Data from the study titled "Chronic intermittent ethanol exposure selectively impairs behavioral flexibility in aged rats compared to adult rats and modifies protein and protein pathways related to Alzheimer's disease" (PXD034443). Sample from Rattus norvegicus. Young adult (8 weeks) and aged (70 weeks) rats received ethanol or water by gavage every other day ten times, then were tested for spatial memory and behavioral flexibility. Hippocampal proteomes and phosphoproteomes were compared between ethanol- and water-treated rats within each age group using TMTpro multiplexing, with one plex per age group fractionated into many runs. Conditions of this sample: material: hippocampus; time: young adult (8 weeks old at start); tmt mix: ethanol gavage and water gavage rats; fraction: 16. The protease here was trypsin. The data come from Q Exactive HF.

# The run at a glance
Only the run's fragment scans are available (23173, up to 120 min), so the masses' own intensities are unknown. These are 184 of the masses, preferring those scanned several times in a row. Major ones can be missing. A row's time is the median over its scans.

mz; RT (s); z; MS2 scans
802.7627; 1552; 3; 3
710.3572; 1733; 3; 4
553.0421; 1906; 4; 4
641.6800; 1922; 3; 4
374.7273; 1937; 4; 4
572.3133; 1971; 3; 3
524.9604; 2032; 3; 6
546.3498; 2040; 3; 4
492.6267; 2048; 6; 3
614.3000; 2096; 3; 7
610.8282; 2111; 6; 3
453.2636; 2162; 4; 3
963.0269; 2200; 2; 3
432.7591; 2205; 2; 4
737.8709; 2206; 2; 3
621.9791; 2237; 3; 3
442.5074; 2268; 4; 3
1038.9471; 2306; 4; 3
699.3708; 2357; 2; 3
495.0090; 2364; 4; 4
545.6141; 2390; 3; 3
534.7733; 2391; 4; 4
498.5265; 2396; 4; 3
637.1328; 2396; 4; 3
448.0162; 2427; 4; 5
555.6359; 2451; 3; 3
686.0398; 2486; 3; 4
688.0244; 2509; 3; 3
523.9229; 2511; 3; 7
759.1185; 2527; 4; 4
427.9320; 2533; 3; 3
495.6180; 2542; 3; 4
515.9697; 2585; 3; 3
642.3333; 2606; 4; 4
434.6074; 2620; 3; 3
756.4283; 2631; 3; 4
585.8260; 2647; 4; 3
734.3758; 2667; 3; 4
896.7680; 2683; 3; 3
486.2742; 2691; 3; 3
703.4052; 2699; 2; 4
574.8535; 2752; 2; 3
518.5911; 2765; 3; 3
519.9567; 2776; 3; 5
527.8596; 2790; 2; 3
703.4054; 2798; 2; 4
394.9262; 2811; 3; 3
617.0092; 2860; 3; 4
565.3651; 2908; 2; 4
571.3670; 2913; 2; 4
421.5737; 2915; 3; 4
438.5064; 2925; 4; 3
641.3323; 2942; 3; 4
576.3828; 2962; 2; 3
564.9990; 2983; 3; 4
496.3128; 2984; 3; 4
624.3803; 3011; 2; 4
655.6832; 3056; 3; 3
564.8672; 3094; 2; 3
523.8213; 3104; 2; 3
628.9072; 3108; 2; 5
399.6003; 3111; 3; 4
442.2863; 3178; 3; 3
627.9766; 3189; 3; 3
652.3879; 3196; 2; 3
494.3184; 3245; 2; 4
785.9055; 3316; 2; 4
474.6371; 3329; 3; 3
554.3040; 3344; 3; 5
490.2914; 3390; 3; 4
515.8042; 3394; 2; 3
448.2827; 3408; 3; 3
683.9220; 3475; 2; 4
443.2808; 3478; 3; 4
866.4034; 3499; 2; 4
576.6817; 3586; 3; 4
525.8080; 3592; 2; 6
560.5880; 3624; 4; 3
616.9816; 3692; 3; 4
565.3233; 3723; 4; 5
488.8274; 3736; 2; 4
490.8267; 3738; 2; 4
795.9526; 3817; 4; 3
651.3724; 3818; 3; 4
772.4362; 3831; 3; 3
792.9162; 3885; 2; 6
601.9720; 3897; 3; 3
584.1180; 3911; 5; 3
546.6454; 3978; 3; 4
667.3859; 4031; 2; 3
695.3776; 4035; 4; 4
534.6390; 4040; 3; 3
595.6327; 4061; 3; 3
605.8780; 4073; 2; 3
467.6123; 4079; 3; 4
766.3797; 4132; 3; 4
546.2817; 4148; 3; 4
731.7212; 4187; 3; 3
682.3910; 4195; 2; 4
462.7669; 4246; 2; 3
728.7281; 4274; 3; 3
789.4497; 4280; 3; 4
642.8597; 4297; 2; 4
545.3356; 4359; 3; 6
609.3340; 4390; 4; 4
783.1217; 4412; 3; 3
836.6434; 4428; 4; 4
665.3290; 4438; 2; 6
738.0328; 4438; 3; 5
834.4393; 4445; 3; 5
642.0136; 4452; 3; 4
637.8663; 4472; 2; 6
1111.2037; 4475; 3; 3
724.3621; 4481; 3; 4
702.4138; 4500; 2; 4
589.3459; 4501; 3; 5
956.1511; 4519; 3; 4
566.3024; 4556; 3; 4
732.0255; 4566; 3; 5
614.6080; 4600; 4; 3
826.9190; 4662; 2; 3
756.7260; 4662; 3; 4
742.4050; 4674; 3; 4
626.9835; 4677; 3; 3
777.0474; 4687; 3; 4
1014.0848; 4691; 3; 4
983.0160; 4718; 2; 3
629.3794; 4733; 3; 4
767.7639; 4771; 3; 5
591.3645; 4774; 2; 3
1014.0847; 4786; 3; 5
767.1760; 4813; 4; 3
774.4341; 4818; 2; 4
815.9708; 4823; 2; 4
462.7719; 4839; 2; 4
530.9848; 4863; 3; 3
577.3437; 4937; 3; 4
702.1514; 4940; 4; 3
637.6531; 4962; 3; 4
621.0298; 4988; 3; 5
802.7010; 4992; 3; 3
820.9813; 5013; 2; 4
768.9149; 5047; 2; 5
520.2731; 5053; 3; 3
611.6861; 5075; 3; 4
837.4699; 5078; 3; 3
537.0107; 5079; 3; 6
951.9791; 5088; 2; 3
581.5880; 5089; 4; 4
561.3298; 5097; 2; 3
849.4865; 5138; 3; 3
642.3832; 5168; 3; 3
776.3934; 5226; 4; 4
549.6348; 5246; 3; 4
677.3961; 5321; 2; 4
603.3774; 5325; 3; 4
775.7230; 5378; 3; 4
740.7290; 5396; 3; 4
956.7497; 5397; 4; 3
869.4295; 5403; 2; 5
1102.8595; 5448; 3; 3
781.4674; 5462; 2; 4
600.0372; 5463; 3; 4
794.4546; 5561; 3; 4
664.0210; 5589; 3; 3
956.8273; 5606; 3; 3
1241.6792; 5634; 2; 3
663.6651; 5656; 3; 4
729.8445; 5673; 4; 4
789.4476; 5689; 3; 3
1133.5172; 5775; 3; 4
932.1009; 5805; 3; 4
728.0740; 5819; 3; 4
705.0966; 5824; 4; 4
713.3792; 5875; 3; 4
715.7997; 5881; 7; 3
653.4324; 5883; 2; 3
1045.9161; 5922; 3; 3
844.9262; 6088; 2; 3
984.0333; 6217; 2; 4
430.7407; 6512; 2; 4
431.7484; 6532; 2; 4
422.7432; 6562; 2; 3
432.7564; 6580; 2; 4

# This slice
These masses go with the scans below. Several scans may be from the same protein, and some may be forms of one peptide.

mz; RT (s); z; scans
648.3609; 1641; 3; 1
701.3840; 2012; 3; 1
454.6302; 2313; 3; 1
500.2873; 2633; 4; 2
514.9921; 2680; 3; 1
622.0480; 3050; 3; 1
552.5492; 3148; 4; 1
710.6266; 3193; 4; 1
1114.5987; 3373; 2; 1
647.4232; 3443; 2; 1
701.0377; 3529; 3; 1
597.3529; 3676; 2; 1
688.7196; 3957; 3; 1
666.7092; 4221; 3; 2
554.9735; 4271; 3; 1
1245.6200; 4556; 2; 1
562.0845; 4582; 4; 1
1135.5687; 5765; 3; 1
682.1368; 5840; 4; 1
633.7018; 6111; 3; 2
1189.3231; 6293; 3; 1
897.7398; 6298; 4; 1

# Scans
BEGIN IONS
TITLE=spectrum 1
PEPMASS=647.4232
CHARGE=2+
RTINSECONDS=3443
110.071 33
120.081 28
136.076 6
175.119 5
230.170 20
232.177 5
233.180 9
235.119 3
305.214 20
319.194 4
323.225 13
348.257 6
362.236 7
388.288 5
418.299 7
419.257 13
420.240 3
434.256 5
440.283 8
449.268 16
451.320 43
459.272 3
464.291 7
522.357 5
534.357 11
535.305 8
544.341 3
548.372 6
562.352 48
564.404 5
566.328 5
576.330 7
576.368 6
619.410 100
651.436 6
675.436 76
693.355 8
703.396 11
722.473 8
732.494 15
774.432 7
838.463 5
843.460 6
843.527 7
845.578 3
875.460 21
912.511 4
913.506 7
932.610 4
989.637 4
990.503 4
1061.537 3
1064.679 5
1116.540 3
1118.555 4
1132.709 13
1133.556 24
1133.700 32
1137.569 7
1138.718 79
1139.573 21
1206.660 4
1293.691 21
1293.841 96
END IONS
Putative peptide: [+304.2071]-GSLLPAK[+304.2071], 90%; alternatively [+304.2071]-GSILPAK[+304.2071], 5%
The I/L forms fit the peaks equally well.
Source protein: Dystonin (Dst, A0A8I5ZQD4)
Explained peaks (first sequence):
intact tag	305.214
b1+	362.236
b2+	449.268
y1+	451.320
y2+	522.357
a3+	534.357
b3-H2O+	544.341
b3+	562.352
y3+	619.410
b4+	675.436
y4+	732.494
b6+	843.527
y5+	845.578
y6+	932.610
p+	1293.841

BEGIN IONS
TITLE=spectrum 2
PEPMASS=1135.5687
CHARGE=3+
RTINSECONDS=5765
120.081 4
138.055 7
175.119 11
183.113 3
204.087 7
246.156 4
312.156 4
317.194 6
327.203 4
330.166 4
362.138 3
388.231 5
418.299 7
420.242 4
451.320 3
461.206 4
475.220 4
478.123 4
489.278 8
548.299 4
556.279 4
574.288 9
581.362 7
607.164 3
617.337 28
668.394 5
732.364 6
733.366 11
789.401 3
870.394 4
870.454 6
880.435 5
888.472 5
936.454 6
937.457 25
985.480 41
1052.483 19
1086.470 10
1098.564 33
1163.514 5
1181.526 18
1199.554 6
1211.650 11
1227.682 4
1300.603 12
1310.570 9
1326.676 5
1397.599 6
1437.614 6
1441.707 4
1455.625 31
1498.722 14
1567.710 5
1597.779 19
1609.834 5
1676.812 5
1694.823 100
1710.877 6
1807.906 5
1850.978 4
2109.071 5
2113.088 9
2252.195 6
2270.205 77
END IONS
Putative peptide: [+304.2071]-IYSSDDILDDGVLPPTVTLSETSYQSER, 99%
Source protein: LIM domain 7 (Lmo7, A0ABK0LP56)
Explained peaks:
y1+	175.119
internal LSE-H2O	312.156
internal LSE	330.166
b1+	418.299
b2+	581.362
b3+	668.394
y7+	870.394
b5+	870.454
b6+	985.480
y9+	1086.470
b7+	1098.564
y10+	1199.554
b8+	1211.650
y11+	1300.603
b9+	1326.676
b10+	1441.707
b11+	1498.722
b12+	1597.779
y15-H2O+	1676.812
y15+	1694.823
b13+	1710.877

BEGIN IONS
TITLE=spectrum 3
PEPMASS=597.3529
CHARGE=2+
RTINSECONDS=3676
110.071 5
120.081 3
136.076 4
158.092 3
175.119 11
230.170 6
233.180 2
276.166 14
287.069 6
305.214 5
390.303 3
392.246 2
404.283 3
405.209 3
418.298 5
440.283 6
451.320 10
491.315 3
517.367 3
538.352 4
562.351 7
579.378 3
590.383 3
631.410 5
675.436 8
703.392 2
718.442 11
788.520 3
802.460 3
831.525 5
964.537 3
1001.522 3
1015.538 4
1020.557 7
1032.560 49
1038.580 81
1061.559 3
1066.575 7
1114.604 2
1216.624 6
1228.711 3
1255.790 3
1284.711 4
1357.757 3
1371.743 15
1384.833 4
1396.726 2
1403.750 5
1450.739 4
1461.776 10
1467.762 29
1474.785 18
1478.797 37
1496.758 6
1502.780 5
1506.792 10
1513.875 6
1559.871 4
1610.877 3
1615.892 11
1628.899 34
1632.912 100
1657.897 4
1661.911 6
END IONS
Putative peptide: [+304.2071]-SVVAGLMGR, 90%
Source protein: Dystonin (Dst, A0A8I5ZQD4)
Explained peaks:
y1-NH3+	158.092
y1+	175.119
intact tag	305.214
b1+	392.246
b2+	491.315
b3+	590.383
y7+	703.392
b5+	718.442
y8+	802.460
b6+	831.525

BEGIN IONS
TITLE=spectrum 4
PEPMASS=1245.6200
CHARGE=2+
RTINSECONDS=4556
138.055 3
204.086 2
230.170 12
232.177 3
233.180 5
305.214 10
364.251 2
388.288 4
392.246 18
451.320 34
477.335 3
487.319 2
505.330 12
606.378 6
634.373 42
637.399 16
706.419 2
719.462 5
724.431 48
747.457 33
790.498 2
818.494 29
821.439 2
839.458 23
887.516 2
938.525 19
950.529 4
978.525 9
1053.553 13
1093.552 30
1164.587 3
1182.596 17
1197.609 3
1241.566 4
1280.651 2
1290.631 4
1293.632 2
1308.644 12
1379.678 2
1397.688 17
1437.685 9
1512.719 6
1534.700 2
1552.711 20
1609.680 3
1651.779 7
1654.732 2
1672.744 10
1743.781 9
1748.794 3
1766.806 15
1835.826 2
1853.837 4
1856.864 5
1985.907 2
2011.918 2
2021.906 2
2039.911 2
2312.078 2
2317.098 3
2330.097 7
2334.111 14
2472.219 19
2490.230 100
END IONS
Putative peptide: [+304.2071]-SLELAC[+57.0215]DSQEDVDSWK[+304.2071], 99%
Source protein: Dynamin-3 (Dnm3, Q08877)
Explained peaks:
intact tag	305.214
a1+	364.251
b1+	392.246
y1+	451.320
a2+	477.335
b2-H2O+	487.319
b2+	505.330
a3+	606.378
b3+	634.373
y2+	637.399
y3-H2O+	706.419
a4+	719.462
y3+	724.431
b4+	747.457
a5+	790.498
b5+	818.494
y4-H2O+	821.439
y4+	839.458
y5+	938.525
a6+	950.529
b6+	978.525
y6+	1053.553
b7+	1093.552
y7-H2O+	1164.587
y7+	1182.596
a9+	1280.651
b9-H2O+	1290.631
y8-NH3+	1293.632
b9+	1308.644
y9-H2O+	1379.678
y9+	1397.688
b10+	1437.685
y10+	1512.719
b11-H2O+	1534.700
b11+	1552.711
b12+	1651.779
y11-H2O+	1654.732
y11+	1672.744
y12+	1743.781
b13-H2O+	1748.794
b13+	1766.806
b14-H2O+	1835.826
b14+	1853.837
y13+	1856.864
y14+	1985.907
a15+	2011.918
b15-H2O+	2021.906
b15+	2039.911
p+	2490.230

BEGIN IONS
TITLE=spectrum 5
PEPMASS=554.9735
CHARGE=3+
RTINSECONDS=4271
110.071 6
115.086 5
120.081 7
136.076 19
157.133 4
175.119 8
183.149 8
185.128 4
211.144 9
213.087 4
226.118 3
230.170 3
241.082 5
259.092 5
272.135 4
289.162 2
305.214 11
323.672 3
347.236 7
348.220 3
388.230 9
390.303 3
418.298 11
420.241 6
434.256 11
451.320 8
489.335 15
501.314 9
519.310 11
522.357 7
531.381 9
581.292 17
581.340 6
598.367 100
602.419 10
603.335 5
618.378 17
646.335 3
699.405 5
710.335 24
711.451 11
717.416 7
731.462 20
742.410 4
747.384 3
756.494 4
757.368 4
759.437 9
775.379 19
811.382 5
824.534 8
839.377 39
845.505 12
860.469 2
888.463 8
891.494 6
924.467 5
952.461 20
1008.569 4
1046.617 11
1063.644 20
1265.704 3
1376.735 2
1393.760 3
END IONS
Putative peptide: [+304.2071]-EM[+15.9949]EELIPLVNR, 99%
Source protein: Dynamin-3 (Dnm3, Q08877)
Explained peaks:
y1+	175.119
internal IP-CO	183.149
internal IP	211.144
internal EE-H2O	241.082
internal EE	259.092
y2-NH3+	272.135
y2+	289.162
intact tag	305.214
y3+	388.230
b1+	434.256
y4+	501.314
b2+	581.292
y5-NH3+	581.340
y5+	598.367
b3-CH4SO+	646.335
b3+	710.335
y6+	711.451
b4-CH4SO+	775.379
a4+	811.382
y7+	824.534
b4+	839.377
b5-CH4SO+	888.463
a5+	924.467
b5+	952.461

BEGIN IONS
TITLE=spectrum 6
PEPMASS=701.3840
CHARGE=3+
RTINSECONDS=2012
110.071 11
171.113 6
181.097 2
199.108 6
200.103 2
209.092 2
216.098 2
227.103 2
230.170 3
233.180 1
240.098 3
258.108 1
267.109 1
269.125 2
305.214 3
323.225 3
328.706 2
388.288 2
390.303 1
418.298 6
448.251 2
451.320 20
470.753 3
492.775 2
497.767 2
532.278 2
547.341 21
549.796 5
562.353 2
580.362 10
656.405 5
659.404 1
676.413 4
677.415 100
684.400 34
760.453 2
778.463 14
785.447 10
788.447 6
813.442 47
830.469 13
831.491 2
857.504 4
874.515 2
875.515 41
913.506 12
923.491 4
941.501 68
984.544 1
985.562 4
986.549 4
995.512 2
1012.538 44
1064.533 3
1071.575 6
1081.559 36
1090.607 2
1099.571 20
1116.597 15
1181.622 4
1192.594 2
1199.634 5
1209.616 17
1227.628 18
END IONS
Putative peptide: [+304.2071]-LEHEQASQPTPEK[+304.2071], 99%
Source protein: Dystrobrevin beta (Dtnb, P84060)
Explained peaks:
immonium H	110.071
internal PT-CO	171.113
internal PT-H2O	181.097
internal PT	199.108
internal QA	200.103
internal PE-H2O	209.092
internal SQ	216.098
internal PE	227.103
internal EQ-H2O	240.098
internal EQ	258.108
internal EH	267.109
intact tag	305.214
a1+	390.303
b1+	418.298
y1+	451.320
b6-H2O++	497.767
b2+	547.341
y2-H2O+	562.353
y2+	580.362
a3+	656.405
y3-H2O+	659.404
y3+	677.415
b3+	684.400
y4-H2O+	760.453
y4+	778.463
a4+	785.447
b4+	813.442
y5-H2O+	857.504
y5+	875.515
a5+	913.506
b5-H2O+	923.491
b5+	941.501
a6+	984.544
y6-H2O+	985.562
y6-NH3+	986.549
b6-NH3+	995.512
b6+	1012.538
a7+	1071.575
b7-H2O+	1081.559
y7+	1090.607
b7+	1099.571
a8+	1199.634
b8-H2O+	1209.616
b8+	1227.628

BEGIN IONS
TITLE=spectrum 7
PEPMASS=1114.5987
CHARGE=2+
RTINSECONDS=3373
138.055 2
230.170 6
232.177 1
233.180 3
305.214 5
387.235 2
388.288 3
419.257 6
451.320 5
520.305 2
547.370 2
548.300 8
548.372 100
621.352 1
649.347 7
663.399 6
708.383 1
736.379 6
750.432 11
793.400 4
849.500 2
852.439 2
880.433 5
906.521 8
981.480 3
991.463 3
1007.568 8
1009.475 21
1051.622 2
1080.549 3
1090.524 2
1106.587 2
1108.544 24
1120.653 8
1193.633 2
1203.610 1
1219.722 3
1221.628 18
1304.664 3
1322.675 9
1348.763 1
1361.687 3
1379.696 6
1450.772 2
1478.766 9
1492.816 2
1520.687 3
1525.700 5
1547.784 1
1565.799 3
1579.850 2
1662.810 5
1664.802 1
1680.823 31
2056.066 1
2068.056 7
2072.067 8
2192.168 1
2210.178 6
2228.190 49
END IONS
Putative peptide: [+304.2071]-NETSGSEVLTGVSDPK[+304.2071], 99%
Source protein: Gamma-aminobutyric acid receptor subunit beta-1 (Gabrb1, P15431)
Explained peaks:
intact tag	305.214
b1+	419.257
y1+	451.320
a2+	520.305
b2+	548.300
y2+	548.372
a3+	621.352
b3+	649.347
y3+	663.399
a4+	708.383
b4+	736.379
y4+	750.432
b5+	793.400
y5+	849.500
a6+	852.439
b6+	880.433
y6+	906.521
a7+	981.480
b7-H2O+	991.463
y7+	1007.568
b7+	1009.475
a8+	1080.549
b8-H2O+	1090.524
b8+	1108.544
y8+	1120.653
a9+	1193.633
b9-H2O+	1203.610
y9+	1219.722
b9+	1221.628
b10-H2O+	1304.664
b10+	1322.675
y10+	1348.763
b11-H2O+	1361.687
b11+	1379.696
a12+	1450.772
b12+	1478.766
y12+	1492.816
b13-H2O+	1547.784
b13+	1565.799
y13+	1579.850
b14-H2O+	1662.810
b14+	1680.823
p+	2228.190

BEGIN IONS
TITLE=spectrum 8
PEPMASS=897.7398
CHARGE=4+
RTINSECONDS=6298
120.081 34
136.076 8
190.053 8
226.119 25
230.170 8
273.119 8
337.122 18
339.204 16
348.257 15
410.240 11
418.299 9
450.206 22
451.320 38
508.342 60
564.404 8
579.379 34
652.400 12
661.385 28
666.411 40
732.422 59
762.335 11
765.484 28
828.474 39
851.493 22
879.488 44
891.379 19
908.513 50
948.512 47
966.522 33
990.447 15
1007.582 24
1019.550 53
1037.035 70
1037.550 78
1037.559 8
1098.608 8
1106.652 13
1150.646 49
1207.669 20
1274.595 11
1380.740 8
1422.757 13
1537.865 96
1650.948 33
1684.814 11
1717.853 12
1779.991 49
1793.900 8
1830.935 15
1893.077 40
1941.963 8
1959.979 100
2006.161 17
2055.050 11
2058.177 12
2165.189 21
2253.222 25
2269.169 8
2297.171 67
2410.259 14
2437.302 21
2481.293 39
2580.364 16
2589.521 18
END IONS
Putative peptide: [+304.2071]-LQDAFSALGQSC[+57.0215]LLELPQIAVVGGQSAGK[+304.2071] and a sodium ion in place of a proton (+21.982 Da), position not fixed by the fragments, 90%
Source protein: Dynamin-3 (Dnm3, Q08877)
Explained peaks:
immonium F	120.081
internal PQ	226.119
internal GQS	273.119
internal LPQ	339.204
internal PQIA	410.240
b1+	418.299
y1+	451.320
y2+	508.342
y3+	579.379
b3+	661.385
y4+	666.411
b4+	732.422
y6+	851.493
b5+	879.488
y7+	908.513
b6-H2O+	948.512
b6+	966.522
y8+	1007.582
b7-H2O+	1019.550
b7+	1037.559
y9+	1106.652
b8+	1150.646
b9+	1207.669
b11+	1422.757
y15+	1779.991
y16+	1893.077
b15-H2O+	1941.963
b15+	1959.979
y17+	2006.161
b16-H2O+	2055.050
y19+	2253.222

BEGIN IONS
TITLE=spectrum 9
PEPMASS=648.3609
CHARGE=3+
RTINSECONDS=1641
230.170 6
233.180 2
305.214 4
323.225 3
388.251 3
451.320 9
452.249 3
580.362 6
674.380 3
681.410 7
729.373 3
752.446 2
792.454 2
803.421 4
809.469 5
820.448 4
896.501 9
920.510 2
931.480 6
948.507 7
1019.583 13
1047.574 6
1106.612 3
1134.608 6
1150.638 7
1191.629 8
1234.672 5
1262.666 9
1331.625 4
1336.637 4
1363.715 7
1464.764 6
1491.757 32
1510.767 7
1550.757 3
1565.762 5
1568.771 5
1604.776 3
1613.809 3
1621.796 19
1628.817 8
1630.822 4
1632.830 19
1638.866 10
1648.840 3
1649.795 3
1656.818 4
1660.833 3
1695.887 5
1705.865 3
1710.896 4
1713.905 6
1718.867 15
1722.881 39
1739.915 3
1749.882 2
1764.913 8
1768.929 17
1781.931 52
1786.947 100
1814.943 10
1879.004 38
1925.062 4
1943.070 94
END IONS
Putative peptide: [+304.2071]-TREEQVSGATEK[+304.2071], 99%
Source protein: Dystonin (Dst, A0A8I5ZQD4)
Explained peaks:
intact tag	305.214
y1+	451.320
y2+	580.362
b3-NH3+	674.380
y3+	681.410
y4+	752.446
a4+	792.454
b4-NH3+	803.421
y5+	809.469
b4+	820.448
y6+	896.501
a5+	920.510
b5-NH3+	931.480
b5+	948.507
a6+	1019.583
b6+	1047.574
a7+	1106.612
b7+	1134.608
b8+	1191.629
a9+	1234.672
b9+	1262.666
b10+	1363.715
p+	1943.070

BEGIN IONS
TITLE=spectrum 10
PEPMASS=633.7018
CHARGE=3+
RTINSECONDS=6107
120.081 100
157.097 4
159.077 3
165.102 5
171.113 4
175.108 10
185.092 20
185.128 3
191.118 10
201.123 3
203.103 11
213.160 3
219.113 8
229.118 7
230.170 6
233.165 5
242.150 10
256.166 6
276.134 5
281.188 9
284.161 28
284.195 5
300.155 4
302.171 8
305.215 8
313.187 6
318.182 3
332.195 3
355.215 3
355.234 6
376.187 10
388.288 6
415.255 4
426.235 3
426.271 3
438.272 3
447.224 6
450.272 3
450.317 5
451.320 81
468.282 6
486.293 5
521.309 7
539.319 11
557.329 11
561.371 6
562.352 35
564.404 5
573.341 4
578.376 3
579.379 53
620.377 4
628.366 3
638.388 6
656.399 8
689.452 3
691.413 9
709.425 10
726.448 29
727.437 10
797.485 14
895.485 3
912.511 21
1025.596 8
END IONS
Putative peptide: TTVLAAVAFLDAFQK[+304.2071], 99%
Source protein: MTSS I-BAR domain containing 2 (Mtss2, D4A3S6)
Explained peaks:
immonium F	120.081
internal AV	171.113
a2+	175.108
b2-H2O+	185.092
internal LA	185.128
internal AF-CO	191.118
internal TV	201.123
b2+	203.103
internal VL	213.160
internal AF	219.113
internal LD	229.118
internal AAV	242.150
internal LAA	256.166
internal FQ	276.134
b3-H2O+	284.161
internal VLA	284.195
internal LDA	300.155
b3+	302.171
intact tag	305.215
internal AAVA	313.187
internal VAF	318.182
internal AFL	332.195
y3-NH3++	355.215
internal VLAA	355.234
internal FLD	376.187
b4+	415.255
internal AFLD	447.224
y1+	451.320
b5-H2O+	468.282
b5+	486.293
b6-H2O+	539.319
b6+	557.329
y2-H2O+	561.371
y2-NH3+	562.352
y2+	579.379
b7-H2O+	638.388
b7+	656.399
b8-H2O+	709.425
y3+	726.448
b8+	727.437
y4+	797.485
y5-NH3+	895.485
y5+	912.511
y6+	1025.596

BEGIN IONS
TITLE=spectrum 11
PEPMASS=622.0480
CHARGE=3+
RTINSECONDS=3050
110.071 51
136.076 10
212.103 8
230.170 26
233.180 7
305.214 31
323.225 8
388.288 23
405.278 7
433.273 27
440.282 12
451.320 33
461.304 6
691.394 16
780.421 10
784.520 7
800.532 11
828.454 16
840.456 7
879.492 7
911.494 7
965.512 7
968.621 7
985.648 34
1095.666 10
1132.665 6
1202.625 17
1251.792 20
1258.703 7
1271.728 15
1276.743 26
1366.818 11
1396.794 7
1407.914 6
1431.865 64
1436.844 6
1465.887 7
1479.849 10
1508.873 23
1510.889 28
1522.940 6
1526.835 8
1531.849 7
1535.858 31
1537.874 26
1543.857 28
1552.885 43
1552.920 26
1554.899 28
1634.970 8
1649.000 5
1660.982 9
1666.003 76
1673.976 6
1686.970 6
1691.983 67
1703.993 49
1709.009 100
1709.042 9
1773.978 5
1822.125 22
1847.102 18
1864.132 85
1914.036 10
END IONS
Putative peptide: [+304.2071]-QPSYVPAPLRK[+304.2071], 90%
Source protein: LIM domain 7 (Lmo7, A0ABK0LP56)
Explained peaks:
immonium Y	136.076
intact tag	305.214
a1+	405.278
b1+	433.273
y1+	451.320
b4+	780.421
y4-NH3+	800.532
b5+	879.492
y6-NH3+	968.621
y6+	985.648
b10-NH3+	1396.794
y10+	1431.865
p+	1864.132

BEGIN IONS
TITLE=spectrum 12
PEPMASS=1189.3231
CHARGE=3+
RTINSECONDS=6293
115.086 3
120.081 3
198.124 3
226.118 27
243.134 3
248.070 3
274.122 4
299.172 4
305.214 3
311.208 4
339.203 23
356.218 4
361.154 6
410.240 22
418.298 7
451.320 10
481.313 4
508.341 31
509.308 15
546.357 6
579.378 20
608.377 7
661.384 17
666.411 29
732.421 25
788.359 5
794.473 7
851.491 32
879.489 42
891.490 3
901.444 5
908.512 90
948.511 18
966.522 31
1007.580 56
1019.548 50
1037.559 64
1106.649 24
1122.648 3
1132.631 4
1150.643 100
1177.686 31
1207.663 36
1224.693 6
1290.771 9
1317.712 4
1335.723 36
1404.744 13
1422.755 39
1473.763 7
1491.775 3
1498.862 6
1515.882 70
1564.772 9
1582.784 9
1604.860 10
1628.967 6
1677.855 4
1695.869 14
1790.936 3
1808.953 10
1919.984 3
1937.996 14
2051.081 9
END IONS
Against scan 8, this peptide measures about 21.98 Da lighter. Recurring here: that scan's y1+, y2+, y3+, y4+, y6+, y7+, y8+ and y9+. Shifted by that mass: scan 8's b15+ to 1937.996.
Putative peptide: [+304.2071]-LQDAFSALGQSC[+57.0215]LLELPQIAVVGGQSAGK[+304.2071], 99%
Source protein: Dynamin-3 (Dnm3, Q08877)
Explained peaks:
immonium F	120.081
internal PQ-CO	198.124
internal PQ	226.118
internal LE	243.134
internal SC[+57.0215]	248.070
internal C[+57.0215]L	274.122
internal LGQ	299.172
intact tag	305.214
internal LPQ	339.203
internal LLE	356.218
internal SC[+57.0215]L	361.154
internal PQIA	410.240
b1+	418.298
y1+	451.320
y2+	508.341
internal PQIAV	509.308
b2+	546.357
y3+	579.378
internal PQIAVV	608.377
b3+	661.384
y4+	666.411
b4+	732.421
y5+	794.473
y6+	851.491
b5+	879.489
y7-NH3+	891.490
y7+	908.512
b6-H2O+	948.511
b6+	966.522
y8+	1007.580
b7-H2O+	1019.548
b7+	1037.559
y9+	1106.649
a8+	1122.648
b8-H2O+	1132.631
b8+	1150.643
y10+	1177.686
b9+	1207.663
y11+	1290.771
b10-H2O+	1317.712
b10+	1335.723
b11-H2O+	1404.744
b11+	1422.755
y13-NH3+	1498.862
y13+	1515.882
b12-H2O+	1564.772
b12+	1582.784
y14+	1628.967
b13-H2O+	1677.855
b13+	1695.869
b14-H2O+	1790.936
b14+	1808.953
b15-H2O+	1919.984
b15+	1937.996
b16+	2051.081

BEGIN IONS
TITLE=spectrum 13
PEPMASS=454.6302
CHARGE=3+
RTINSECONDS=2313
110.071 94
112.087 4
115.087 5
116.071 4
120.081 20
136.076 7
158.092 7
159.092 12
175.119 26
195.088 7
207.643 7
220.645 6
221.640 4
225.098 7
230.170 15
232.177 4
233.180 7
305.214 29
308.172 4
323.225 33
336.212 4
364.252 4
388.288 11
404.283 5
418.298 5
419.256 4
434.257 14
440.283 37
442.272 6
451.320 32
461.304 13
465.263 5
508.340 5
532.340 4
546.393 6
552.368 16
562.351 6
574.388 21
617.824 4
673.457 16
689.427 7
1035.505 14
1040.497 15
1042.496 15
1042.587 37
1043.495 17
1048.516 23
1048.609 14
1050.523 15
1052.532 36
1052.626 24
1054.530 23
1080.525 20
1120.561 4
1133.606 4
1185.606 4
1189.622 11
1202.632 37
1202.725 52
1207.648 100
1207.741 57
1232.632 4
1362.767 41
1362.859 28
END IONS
Putative peptide: [+304.2071]-VGLVHTK[+304.2071], 99%
Source protein: SH3 domain-binding protein 4 (Sh3bp4, Q9JJS5)
Explained peaks:
immonium H	110.071
intact tag	305.214
y3-H2O++	336.212
b1+	404.283
y1+	451.320
b2+	461.304
a3+	546.393
y2+	552.368
b3+	574.388
b4+	673.457
y3+	689.427

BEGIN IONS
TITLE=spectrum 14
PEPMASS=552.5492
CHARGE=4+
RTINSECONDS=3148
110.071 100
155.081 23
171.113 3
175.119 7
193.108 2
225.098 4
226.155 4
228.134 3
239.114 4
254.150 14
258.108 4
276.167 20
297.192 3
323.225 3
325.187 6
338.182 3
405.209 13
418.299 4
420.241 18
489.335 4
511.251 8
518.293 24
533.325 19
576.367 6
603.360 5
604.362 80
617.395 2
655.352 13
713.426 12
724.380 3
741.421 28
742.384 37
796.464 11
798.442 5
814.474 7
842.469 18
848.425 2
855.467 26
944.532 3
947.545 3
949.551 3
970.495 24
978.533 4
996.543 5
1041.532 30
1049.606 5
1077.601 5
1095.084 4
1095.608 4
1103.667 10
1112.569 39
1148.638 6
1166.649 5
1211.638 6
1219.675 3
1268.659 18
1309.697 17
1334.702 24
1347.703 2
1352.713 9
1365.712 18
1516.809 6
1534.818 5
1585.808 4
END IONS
Putative peptide: [+304.2071]-DIAHTPGVAADLSHIETR, 99%
Source protein: Malate dehydrogenase, mitochondrial (Mdh2, P04636)
Explained peaks:
immonium H	110.071
internal PG	155.081
internal VA	171.113
y1+	175.119
internal SH	225.098
internal GVA	228.134
internal HT	239.114
internal PGV	254.150
internal AAD	258.108
y2+	276.167
internal PGVA	325.187
internal LSH	338.182
y3+	405.209
b1+	420.241
internal PGVAAD	511.251
y4+	518.293
b2+	533.325
a3+	576.367
b3+	604.362
y5+	655.352
a4+	713.426
y6-H2O+	724.380
b4+	741.421
y6+	742.384
a5+	814.474
b5+	842.469
y7+	855.467
y8+	970.495
b7-H2O+	978.533
b7+	996.543
y9+	1041.532
b8-H2O+	1077.601
b8+	1095.608
y10+	1112.569
b9-H2O+	1148.638
b9+	1166.649
y11+	1211.638
b10-H2O+	1219.675
y12+	1268.659
b11-H2O+	1334.702
y13-H2O+	1347.703
b11+	1352.713
y13+	1365.712
b13-H2O+	1534.818
y15-H2O+	1585.808

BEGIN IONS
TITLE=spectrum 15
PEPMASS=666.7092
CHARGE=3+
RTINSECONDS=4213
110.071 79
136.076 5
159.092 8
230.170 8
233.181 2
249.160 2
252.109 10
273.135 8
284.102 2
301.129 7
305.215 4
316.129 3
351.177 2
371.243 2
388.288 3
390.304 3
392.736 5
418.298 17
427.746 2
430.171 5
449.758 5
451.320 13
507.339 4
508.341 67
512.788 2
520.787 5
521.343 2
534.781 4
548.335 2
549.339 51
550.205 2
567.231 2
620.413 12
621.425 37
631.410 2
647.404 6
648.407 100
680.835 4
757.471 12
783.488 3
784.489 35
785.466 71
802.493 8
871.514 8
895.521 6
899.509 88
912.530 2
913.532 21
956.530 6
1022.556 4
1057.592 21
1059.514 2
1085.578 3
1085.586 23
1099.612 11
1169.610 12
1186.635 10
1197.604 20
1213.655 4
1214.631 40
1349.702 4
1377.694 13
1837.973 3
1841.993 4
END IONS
Putative peptide: [+304.2071]-LMVHNWEYLGK[+304.2071], 99%
Source protein: V-type proton ATPase subunit H (Atp6v1h, A0A0G2K9J2)
Explained peaks:
immonium H	110.071
immonium Y	136.076
immonium W	159.092
internal HN	252.109
internal NW-CO	273.135
internal NW	301.129
intact tag	305.215
internal WE	316.129
internal VHN	351.177
a1+	390.304
b1+	418.298
internal NWE	430.171
y1+	451.320
y2+	508.341
a2+	521.343
b6-NH3++	534.781
b2+	549.339
internal HNWE	567.231
a3+	620.413
y3+	621.425
b3+	648.407
b8-NH3++	680.835
a4+	757.471
y4+	784.489
b4+	785.466
a5+	871.514
y5-H2O+	895.521
b5+	899.509
y5+	913.532
a6+	1057.592
b6+	1085.586
y6+	1099.612
a7+	1186.635
b7-NH3+	1197.604
y7+	1213.655
b7+	1214.631
a8+	1349.702
b8+	1377.694

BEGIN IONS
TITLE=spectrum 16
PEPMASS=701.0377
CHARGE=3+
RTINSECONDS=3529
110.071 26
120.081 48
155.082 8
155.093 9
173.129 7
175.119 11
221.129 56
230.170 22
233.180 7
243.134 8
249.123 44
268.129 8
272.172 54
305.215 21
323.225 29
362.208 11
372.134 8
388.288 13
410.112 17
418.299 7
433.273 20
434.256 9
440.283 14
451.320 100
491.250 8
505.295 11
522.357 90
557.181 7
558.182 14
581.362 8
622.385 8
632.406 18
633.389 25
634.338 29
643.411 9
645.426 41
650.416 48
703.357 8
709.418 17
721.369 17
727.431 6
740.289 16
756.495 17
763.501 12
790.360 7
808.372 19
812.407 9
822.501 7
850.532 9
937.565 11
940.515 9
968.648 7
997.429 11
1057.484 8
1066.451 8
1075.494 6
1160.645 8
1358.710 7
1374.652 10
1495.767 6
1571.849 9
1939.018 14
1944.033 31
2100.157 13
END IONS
Putative peptide: TFIETTDPSTASSLQAK[+304.2071], 99%
Source protein: Dystonin (Dst, A0A8I5ZQD4)
Explained peaks:
immonium F	120.081
a2+	221.129
internal IE	243.134
b2+	249.123
intact tag	305.215
b3+	362.208
y1+	451.320
b4+	491.250
y2+	522.357
y3-H2O+	632.406
y3-NH3+	633.389
y3+	650.416
y4+	763.501
b7-H2O+	790.360
b7+	808.372
y5+	850.532
y6+	937.565
b10-H2O+	1075.494

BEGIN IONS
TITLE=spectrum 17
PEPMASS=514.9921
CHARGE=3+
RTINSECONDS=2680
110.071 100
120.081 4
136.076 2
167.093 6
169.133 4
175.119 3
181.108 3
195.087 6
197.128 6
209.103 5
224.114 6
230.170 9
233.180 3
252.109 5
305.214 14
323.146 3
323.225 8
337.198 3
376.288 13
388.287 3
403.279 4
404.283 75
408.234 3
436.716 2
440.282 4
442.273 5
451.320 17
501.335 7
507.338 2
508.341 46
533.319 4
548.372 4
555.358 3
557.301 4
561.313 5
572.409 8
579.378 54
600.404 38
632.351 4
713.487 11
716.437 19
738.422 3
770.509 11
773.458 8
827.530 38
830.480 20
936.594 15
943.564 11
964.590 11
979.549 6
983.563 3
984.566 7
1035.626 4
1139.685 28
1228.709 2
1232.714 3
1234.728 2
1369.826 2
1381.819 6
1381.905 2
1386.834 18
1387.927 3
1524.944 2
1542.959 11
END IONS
Putative peptide: [+304.2071]-VPVIGGHAGK[+304.2071], 99%
Source protein: Malate dehydrogenase, mitochondrial (Mdh2, P04636)
Explained peaks:
immonium H	110.071
internal GH-CO	167.093
internal PV-CO	169.133
internal HA-CO	181.108
internal GH	195.087
internal PV	197.128
internal HA	209.103
internal GGH	252.109
intact tag	305.214
internal GGHA	323.146
a1+	376.288
b1+	404.283
y1+	451.320
b2+	501.335
y2+	508.341
internal PVIGGH	561.313
a3+	572.409
y3+	579.378
b3+	600.404
b4+	713.487
y4+	716.437
b5+	770.509
y5+	773.458
b6+	827.530
y6+	830.480
a7+	936.594
y7+	943.564
b7+	964.590
b8+	1035.626
y9+	1139.685
p+	1542.959

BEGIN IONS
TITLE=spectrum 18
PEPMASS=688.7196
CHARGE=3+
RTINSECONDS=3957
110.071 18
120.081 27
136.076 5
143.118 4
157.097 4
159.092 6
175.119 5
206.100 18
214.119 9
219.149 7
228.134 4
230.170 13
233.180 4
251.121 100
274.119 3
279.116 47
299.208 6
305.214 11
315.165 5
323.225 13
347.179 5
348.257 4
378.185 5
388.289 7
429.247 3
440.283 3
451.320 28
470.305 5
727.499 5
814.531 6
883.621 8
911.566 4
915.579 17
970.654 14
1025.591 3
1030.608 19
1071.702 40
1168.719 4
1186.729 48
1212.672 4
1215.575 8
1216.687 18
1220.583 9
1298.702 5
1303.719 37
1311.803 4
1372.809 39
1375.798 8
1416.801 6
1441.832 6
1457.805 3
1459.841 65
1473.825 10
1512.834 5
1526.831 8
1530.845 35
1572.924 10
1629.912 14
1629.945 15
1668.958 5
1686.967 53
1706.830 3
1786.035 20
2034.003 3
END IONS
Putative peptide: MFVGGLSWDTSK[+304.2071]K[+304.2071], 99%
Source protein: Heterogeneous nuclear ribonucleoprotein A/B (Hnrnpab, A6HE59)
Explained peaks:
immonium F	120.081
internal VG	157.097
immonium W	159.092
internal VGG	214.119
internal GGL	228.134
a2+	251.121
internal SW	274.119
b2+	279.116
intact tag	305.214
internal GGLS	315.165
b3+	378.185
y1+	451.320
y2+	883.621
y3+	970.654
y4+	1071.702
y5-H2O+	1168.719
y5+	1186.729
y6+	1372.809
y7-H2O+	1441.832
y7+	1459.841
y8+	1572.924
y9+	1629.945
y10-H2O+	1668.958
y10+	1686.967
y11+	1786.035

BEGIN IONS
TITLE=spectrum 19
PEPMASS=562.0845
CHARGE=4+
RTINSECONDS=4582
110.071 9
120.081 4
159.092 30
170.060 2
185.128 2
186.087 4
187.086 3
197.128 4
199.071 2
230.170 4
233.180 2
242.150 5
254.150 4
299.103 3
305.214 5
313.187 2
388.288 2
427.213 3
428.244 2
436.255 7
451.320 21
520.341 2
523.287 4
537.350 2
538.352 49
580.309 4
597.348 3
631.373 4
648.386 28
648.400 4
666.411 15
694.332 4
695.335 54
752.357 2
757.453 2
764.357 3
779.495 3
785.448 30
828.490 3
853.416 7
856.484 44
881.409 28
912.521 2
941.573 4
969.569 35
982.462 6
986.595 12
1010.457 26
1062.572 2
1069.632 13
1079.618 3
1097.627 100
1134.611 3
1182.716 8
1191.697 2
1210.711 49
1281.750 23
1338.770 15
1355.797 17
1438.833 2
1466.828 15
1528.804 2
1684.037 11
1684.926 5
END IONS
Putative peptide: [+304.2071]-TLEHALQLAGQLQSK[+304.2071], 99%
Source protein: Dystonin (Dst, A0A8I5ZQD4)
Explained peaks:
immonium H	110.071
internal AL	185.128
internal GQ	186.087
internal LQ	242.150
intact tag	305.214
internal ALQ	313.187
y1+	451.320
y2-H2O+	520.341
y2+	538.352
b8-NH3++	597.348
b3+	648.386
y3-H2O+	648.400
y3+	666.411
a4+	757.453
y4+	779.495
b4+	785.448
a5+	828.490
b5+	856.484
a6+	941.573
b6+	969.569
a7+	1069.632
b7-H2O+	1079.618
b7+	1097.627
a8+	1182.716
b8+	1210.711
b9+	1281.750
b10+	1338.770
a11+	1438.833
b11+	1466.828

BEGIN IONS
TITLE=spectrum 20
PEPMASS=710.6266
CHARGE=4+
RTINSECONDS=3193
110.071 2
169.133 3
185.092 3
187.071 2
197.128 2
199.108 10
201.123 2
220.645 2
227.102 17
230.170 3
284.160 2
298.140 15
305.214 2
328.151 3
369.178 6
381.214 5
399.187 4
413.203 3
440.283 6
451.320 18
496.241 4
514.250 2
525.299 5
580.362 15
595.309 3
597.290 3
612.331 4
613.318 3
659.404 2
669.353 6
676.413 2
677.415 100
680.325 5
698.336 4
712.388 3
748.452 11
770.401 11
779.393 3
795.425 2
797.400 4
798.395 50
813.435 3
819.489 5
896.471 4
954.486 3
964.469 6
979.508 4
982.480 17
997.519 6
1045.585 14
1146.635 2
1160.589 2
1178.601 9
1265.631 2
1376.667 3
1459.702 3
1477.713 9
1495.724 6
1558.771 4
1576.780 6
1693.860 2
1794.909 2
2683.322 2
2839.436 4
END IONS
Putative peptide: [+304.2071]-YGSGEPSPVSETVVTPEAAPEK[+304.2071], 99%
Source protein: a variant or close relative of Neural cell adhesion molecule L1 (L1cam, Q05695)
Explained peaks:
internal PV-CO	169.133
internal PS	185.092
internal GE	187.071
internal PV	197.128
internal TP	199.108
internal TV	201.123
internal EP	227.102
internal SPV	284.160
internal PEA	298.140
intact tag	305.214
internal TPE	328.151
internal PEAA	369.178
internal PSPV	381.214
internal TPEA	399.187
internal PVSE	413.203
a1+	440.283
y1+	451.320
internal PVSET	514.250
b2+	525.299
y2+	580.362
internal PSPVSE	597.290
b3+	612.331
internal PVSETV	613.318
y3-H2O+	659.404
b4+	669.353
y3+	677.415
y4+	748.452
a5+	770.401
b5+	798.395
y5+	819.489
a7+	954.486
b7-H2O+	964.469
b7+	982.480
y7+	1045.585
y8+	1146.635
b9-H2O+	1160.589
b9+	1178.601
b10+	1265.631
b11-H2O+	1376.667
b12-H2O+	1477.713
b12+	1495.724
b13-H2O+	1576.780
b14+	1693.860
b15+	1794.909

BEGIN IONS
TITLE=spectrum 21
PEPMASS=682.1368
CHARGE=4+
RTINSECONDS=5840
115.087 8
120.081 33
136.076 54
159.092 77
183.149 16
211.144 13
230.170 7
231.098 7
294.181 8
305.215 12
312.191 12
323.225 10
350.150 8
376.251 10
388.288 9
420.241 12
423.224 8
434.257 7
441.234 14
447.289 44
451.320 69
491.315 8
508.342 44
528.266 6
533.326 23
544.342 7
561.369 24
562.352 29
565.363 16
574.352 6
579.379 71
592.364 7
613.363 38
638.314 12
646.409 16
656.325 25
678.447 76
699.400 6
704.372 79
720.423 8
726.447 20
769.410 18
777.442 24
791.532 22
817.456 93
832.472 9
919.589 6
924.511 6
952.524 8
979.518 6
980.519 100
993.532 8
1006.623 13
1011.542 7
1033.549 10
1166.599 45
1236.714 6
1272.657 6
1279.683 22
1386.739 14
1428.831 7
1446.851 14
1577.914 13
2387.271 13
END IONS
Putative peptide: [+304.2071]-AAPC[+57.0215]IYWLPLTESQIVQK[+304.2071], 99%
Source protein: Apoptotic chromatin condensation inducer in the nucleus (Acin1, E9PST5)
Explained peaks:
immonium Y	136.076
immonium W	159.092
internal LP-CO	183.149
internal LP	211.144
internal TE	231.098
internal PLT-H2O	294.181
intact tag	305.215
internal PLT	312.191
internal YW	350.150
b1+	376.251
internal PLTE	441.234
b2+	447.289
y1+	451.320
internal PLTES	528.266
b3+	544.342
y2-H2O+	561.369
y2-NH3+	562.352
y2+	579.379
internal PLTESQ	656.325
y3+	678.447
b4+	704.372
y4+	791.532
b5+	817.456
y5+	919.589
a6+	952.524
b6+	980.519
y6+	1006.623
b7+	1166.599
y8+	1236.714
b8+	1279.683
y10-H2O+	1428.831
y10+	1446.851

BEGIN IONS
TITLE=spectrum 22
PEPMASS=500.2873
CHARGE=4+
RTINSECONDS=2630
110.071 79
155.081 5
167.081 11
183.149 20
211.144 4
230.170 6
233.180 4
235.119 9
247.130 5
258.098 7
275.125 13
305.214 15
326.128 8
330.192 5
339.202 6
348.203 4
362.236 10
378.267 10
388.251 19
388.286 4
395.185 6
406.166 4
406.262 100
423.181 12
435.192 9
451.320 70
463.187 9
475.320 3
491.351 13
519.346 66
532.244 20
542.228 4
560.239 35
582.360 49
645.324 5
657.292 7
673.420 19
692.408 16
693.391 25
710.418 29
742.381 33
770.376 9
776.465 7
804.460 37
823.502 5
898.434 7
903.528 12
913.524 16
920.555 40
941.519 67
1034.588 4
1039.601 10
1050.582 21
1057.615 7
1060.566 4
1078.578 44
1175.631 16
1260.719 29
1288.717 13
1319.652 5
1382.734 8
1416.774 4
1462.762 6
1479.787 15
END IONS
Putative peptide: [+304.2071]-TLPGMHHPIQMK[+304.2071], 99%
Source protein: CUGBP Elav-like family member 2 (Celf2, Q792H5)
Explained peaks:
immonium H	110.071
internal PG	155.081
internal LP-CO	183.149
internal LP	211.144
internal HP	235.119
internal HH-CO	247.130
internal HH	275.125
intact tag	305.214
internal GMH	326.128
internal PIQ	339.202
internal HPI	348.203
a1+	378.267
internal MHH	406.166
b1+	406.262
internal PGMH	423.181
y1+	451.320
internal GMHH	463.187
a2+	491.351
b2+	519.346
internal PGMHH	560.239
y2+	582.360
internal PGMHHP	657.292
b4+	673.420
y3-H2O+	692.408
y3-NH3+	693.391
y3+	710.418
a5+	776.465
b5+	804.460
y4+	823.502
y5-NH3+	903.528
a6+	913.524
y5+	920.555
b6+	941.519
a7+	1050.582
y6+	1057.615
b7-H2O+	1060.566
b7+	1078.578
b8+	1175.631
a9+	1260.719
b9+	1288.717
y9+	1382.734
b10+	1416.774
y10-NH3+	1462.762
y10+	1479.787

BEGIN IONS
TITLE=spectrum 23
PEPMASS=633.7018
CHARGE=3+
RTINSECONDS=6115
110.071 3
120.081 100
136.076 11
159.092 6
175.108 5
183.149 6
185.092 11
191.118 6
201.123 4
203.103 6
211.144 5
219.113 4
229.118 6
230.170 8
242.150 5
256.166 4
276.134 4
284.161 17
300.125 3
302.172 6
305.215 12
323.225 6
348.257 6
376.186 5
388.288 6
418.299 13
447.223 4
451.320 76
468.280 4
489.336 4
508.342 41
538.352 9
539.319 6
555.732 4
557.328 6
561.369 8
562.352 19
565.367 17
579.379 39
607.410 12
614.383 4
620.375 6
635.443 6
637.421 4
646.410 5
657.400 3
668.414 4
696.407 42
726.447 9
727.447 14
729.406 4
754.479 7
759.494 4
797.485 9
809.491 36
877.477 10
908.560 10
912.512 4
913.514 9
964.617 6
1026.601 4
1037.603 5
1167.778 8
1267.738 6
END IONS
The same precursor as scan 10 and at about the same time. Recurring here: that scan's b2+, b3+, b6+, y1+, y2+, y3+, y4+ and y5+.
Putative peptide: TTVLAAVAFLDAFQK[+304.2071], 99%
Source protein: MTSS I-BAR domain containing 2 (Mtss2, D4A3S6)
Explained peaks:
immonium F	120.081
a2+	175.108
b2-H2O+	185.092
internal AF-CO	191.118
internal TV	201.123
b2+	203.103
internal AF	219.113
internal LD	229.118
internal AAV	242.150
internal LAA	256.166
internal FQ	276.134
b3-H2O+	284.161
b3+	302.172
intact tag	305.215
internal FLD	376.186
internal AFLD	447.223
y1+	451.320
b5-H2O+	468.280
b6-H2O+	539.319
b6+	557.328
y2-H2O+	561.369
y2-NH3+	562.352
y2+	579.379
y3+	726.447
y4+	797.485
y5+	912.512

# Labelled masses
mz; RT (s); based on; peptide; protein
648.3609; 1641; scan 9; [+304.2071]-TREEQVSGATEK[+304.2071]; Dst
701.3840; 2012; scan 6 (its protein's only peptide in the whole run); [+304.2071]-LEHEQASQPTPEK[+304.2071]; Dtnb (rests on one peptide)
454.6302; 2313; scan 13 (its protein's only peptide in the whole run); [+304.2071]-VGLVHTK[+304.2071]; Sh3bp4 (rests on one peptide)
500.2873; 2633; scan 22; [+304.2071]-TLPGMHHPIQMK[+304.2071]; Celf2
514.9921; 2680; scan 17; [+304.2071]-VPVIGGHAGK[+304.2071]; Mdh2
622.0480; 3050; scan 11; [+304.2071]-QPSYVPAPLRK[+304.2071]; Lmo7
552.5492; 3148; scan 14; [+304.2071]-DIAHTPGVAADLSHIETR; Mdh2
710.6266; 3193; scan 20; [+304.2071]-YGSGEPSPVSETVVTPEAAPEK[+304.2071]; a variant or close relative of L1cam
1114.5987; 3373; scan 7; [+304.2071]-NETSGSEVLTGVSDPK[+304.2071]; Gabrb1
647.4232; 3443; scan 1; [+304.2071]-GSLLPAK[+304.2071]; Dst
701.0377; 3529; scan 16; TFIETTDPSTASSLQAK[+304.2071]; Dst
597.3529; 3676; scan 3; [+304.2071]-SVVAGLMGR; Dst
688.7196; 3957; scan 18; MFVGGLSWDTSK[+304.2071]K[+304.2071]; Hnrnpab
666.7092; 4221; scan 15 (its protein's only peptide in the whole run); [+304.2071]-LMVHNWEYLGK[+304.2071]; Atp6v1h (rests on one peptide)
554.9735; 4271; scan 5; [+304.2071]-EM[+15.9949]EELIPLVNR; Dnm3
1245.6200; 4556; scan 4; [+304.2071]-SLELAC[+57.0215]DSQEDVDSWK[+304.2071]; Dnm3
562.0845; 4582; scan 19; [+304.2071]-TLEHALQLAGQLQSK[+304.2071]; Dst
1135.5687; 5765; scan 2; [+304.2071]-IYSSDDILDDGVLPPTVTLSETSYQSER; Lmo7
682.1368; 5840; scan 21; [+304.2071]-AAPC[+57.0215]IYWLPLTESQIVQK[+304.2071]; Acin1
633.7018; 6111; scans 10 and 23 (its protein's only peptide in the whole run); TTVLAAVAFLDAFQK[+304.2071]; Mtss2 (rests on one peptide)
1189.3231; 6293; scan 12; [+304.2071]-LQDAFSALGQSC[+57.0215]LLELPQIAVVGGQSAGK[+304.2071]; Dnm3
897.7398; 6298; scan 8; [+304.2071]-LQDAFSALGQSC[+57.0215]LLELPQIAVVGGQSAGK[+304.2071] + a sodium ion in place of a proton (+21.982 Da) (site open); Dnm3

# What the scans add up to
- Scans 1, 3, 9, 16 and 19: 5 peptides of Dystonin (Dst, A0A8I5ZQD4). These scans cover residues 1039-1047, 4211-4217, 4316-4332, 5364-5375 and 5806-5820 of its 7701 residues.
- Scans 2 and 11: 2 peptides of LIM domain 7 (Lmo7, A0ABK0LP56). These scans cover residues 268-278 and 749-776 of its 1729 residues.
- Scans 4, 5, 8 and 12: 3 peptides of Dynamin-3 (Dnm3, Q08877). These scans cover residues 5-44 and 608-623 of its 869 residues.
- Scans 14 and 17: 2 peptides of Malate dehydrogenase, mitochondrial (Mdh2, P04636). These scans cover residues 57-74 and 194-203 of its 338 residues.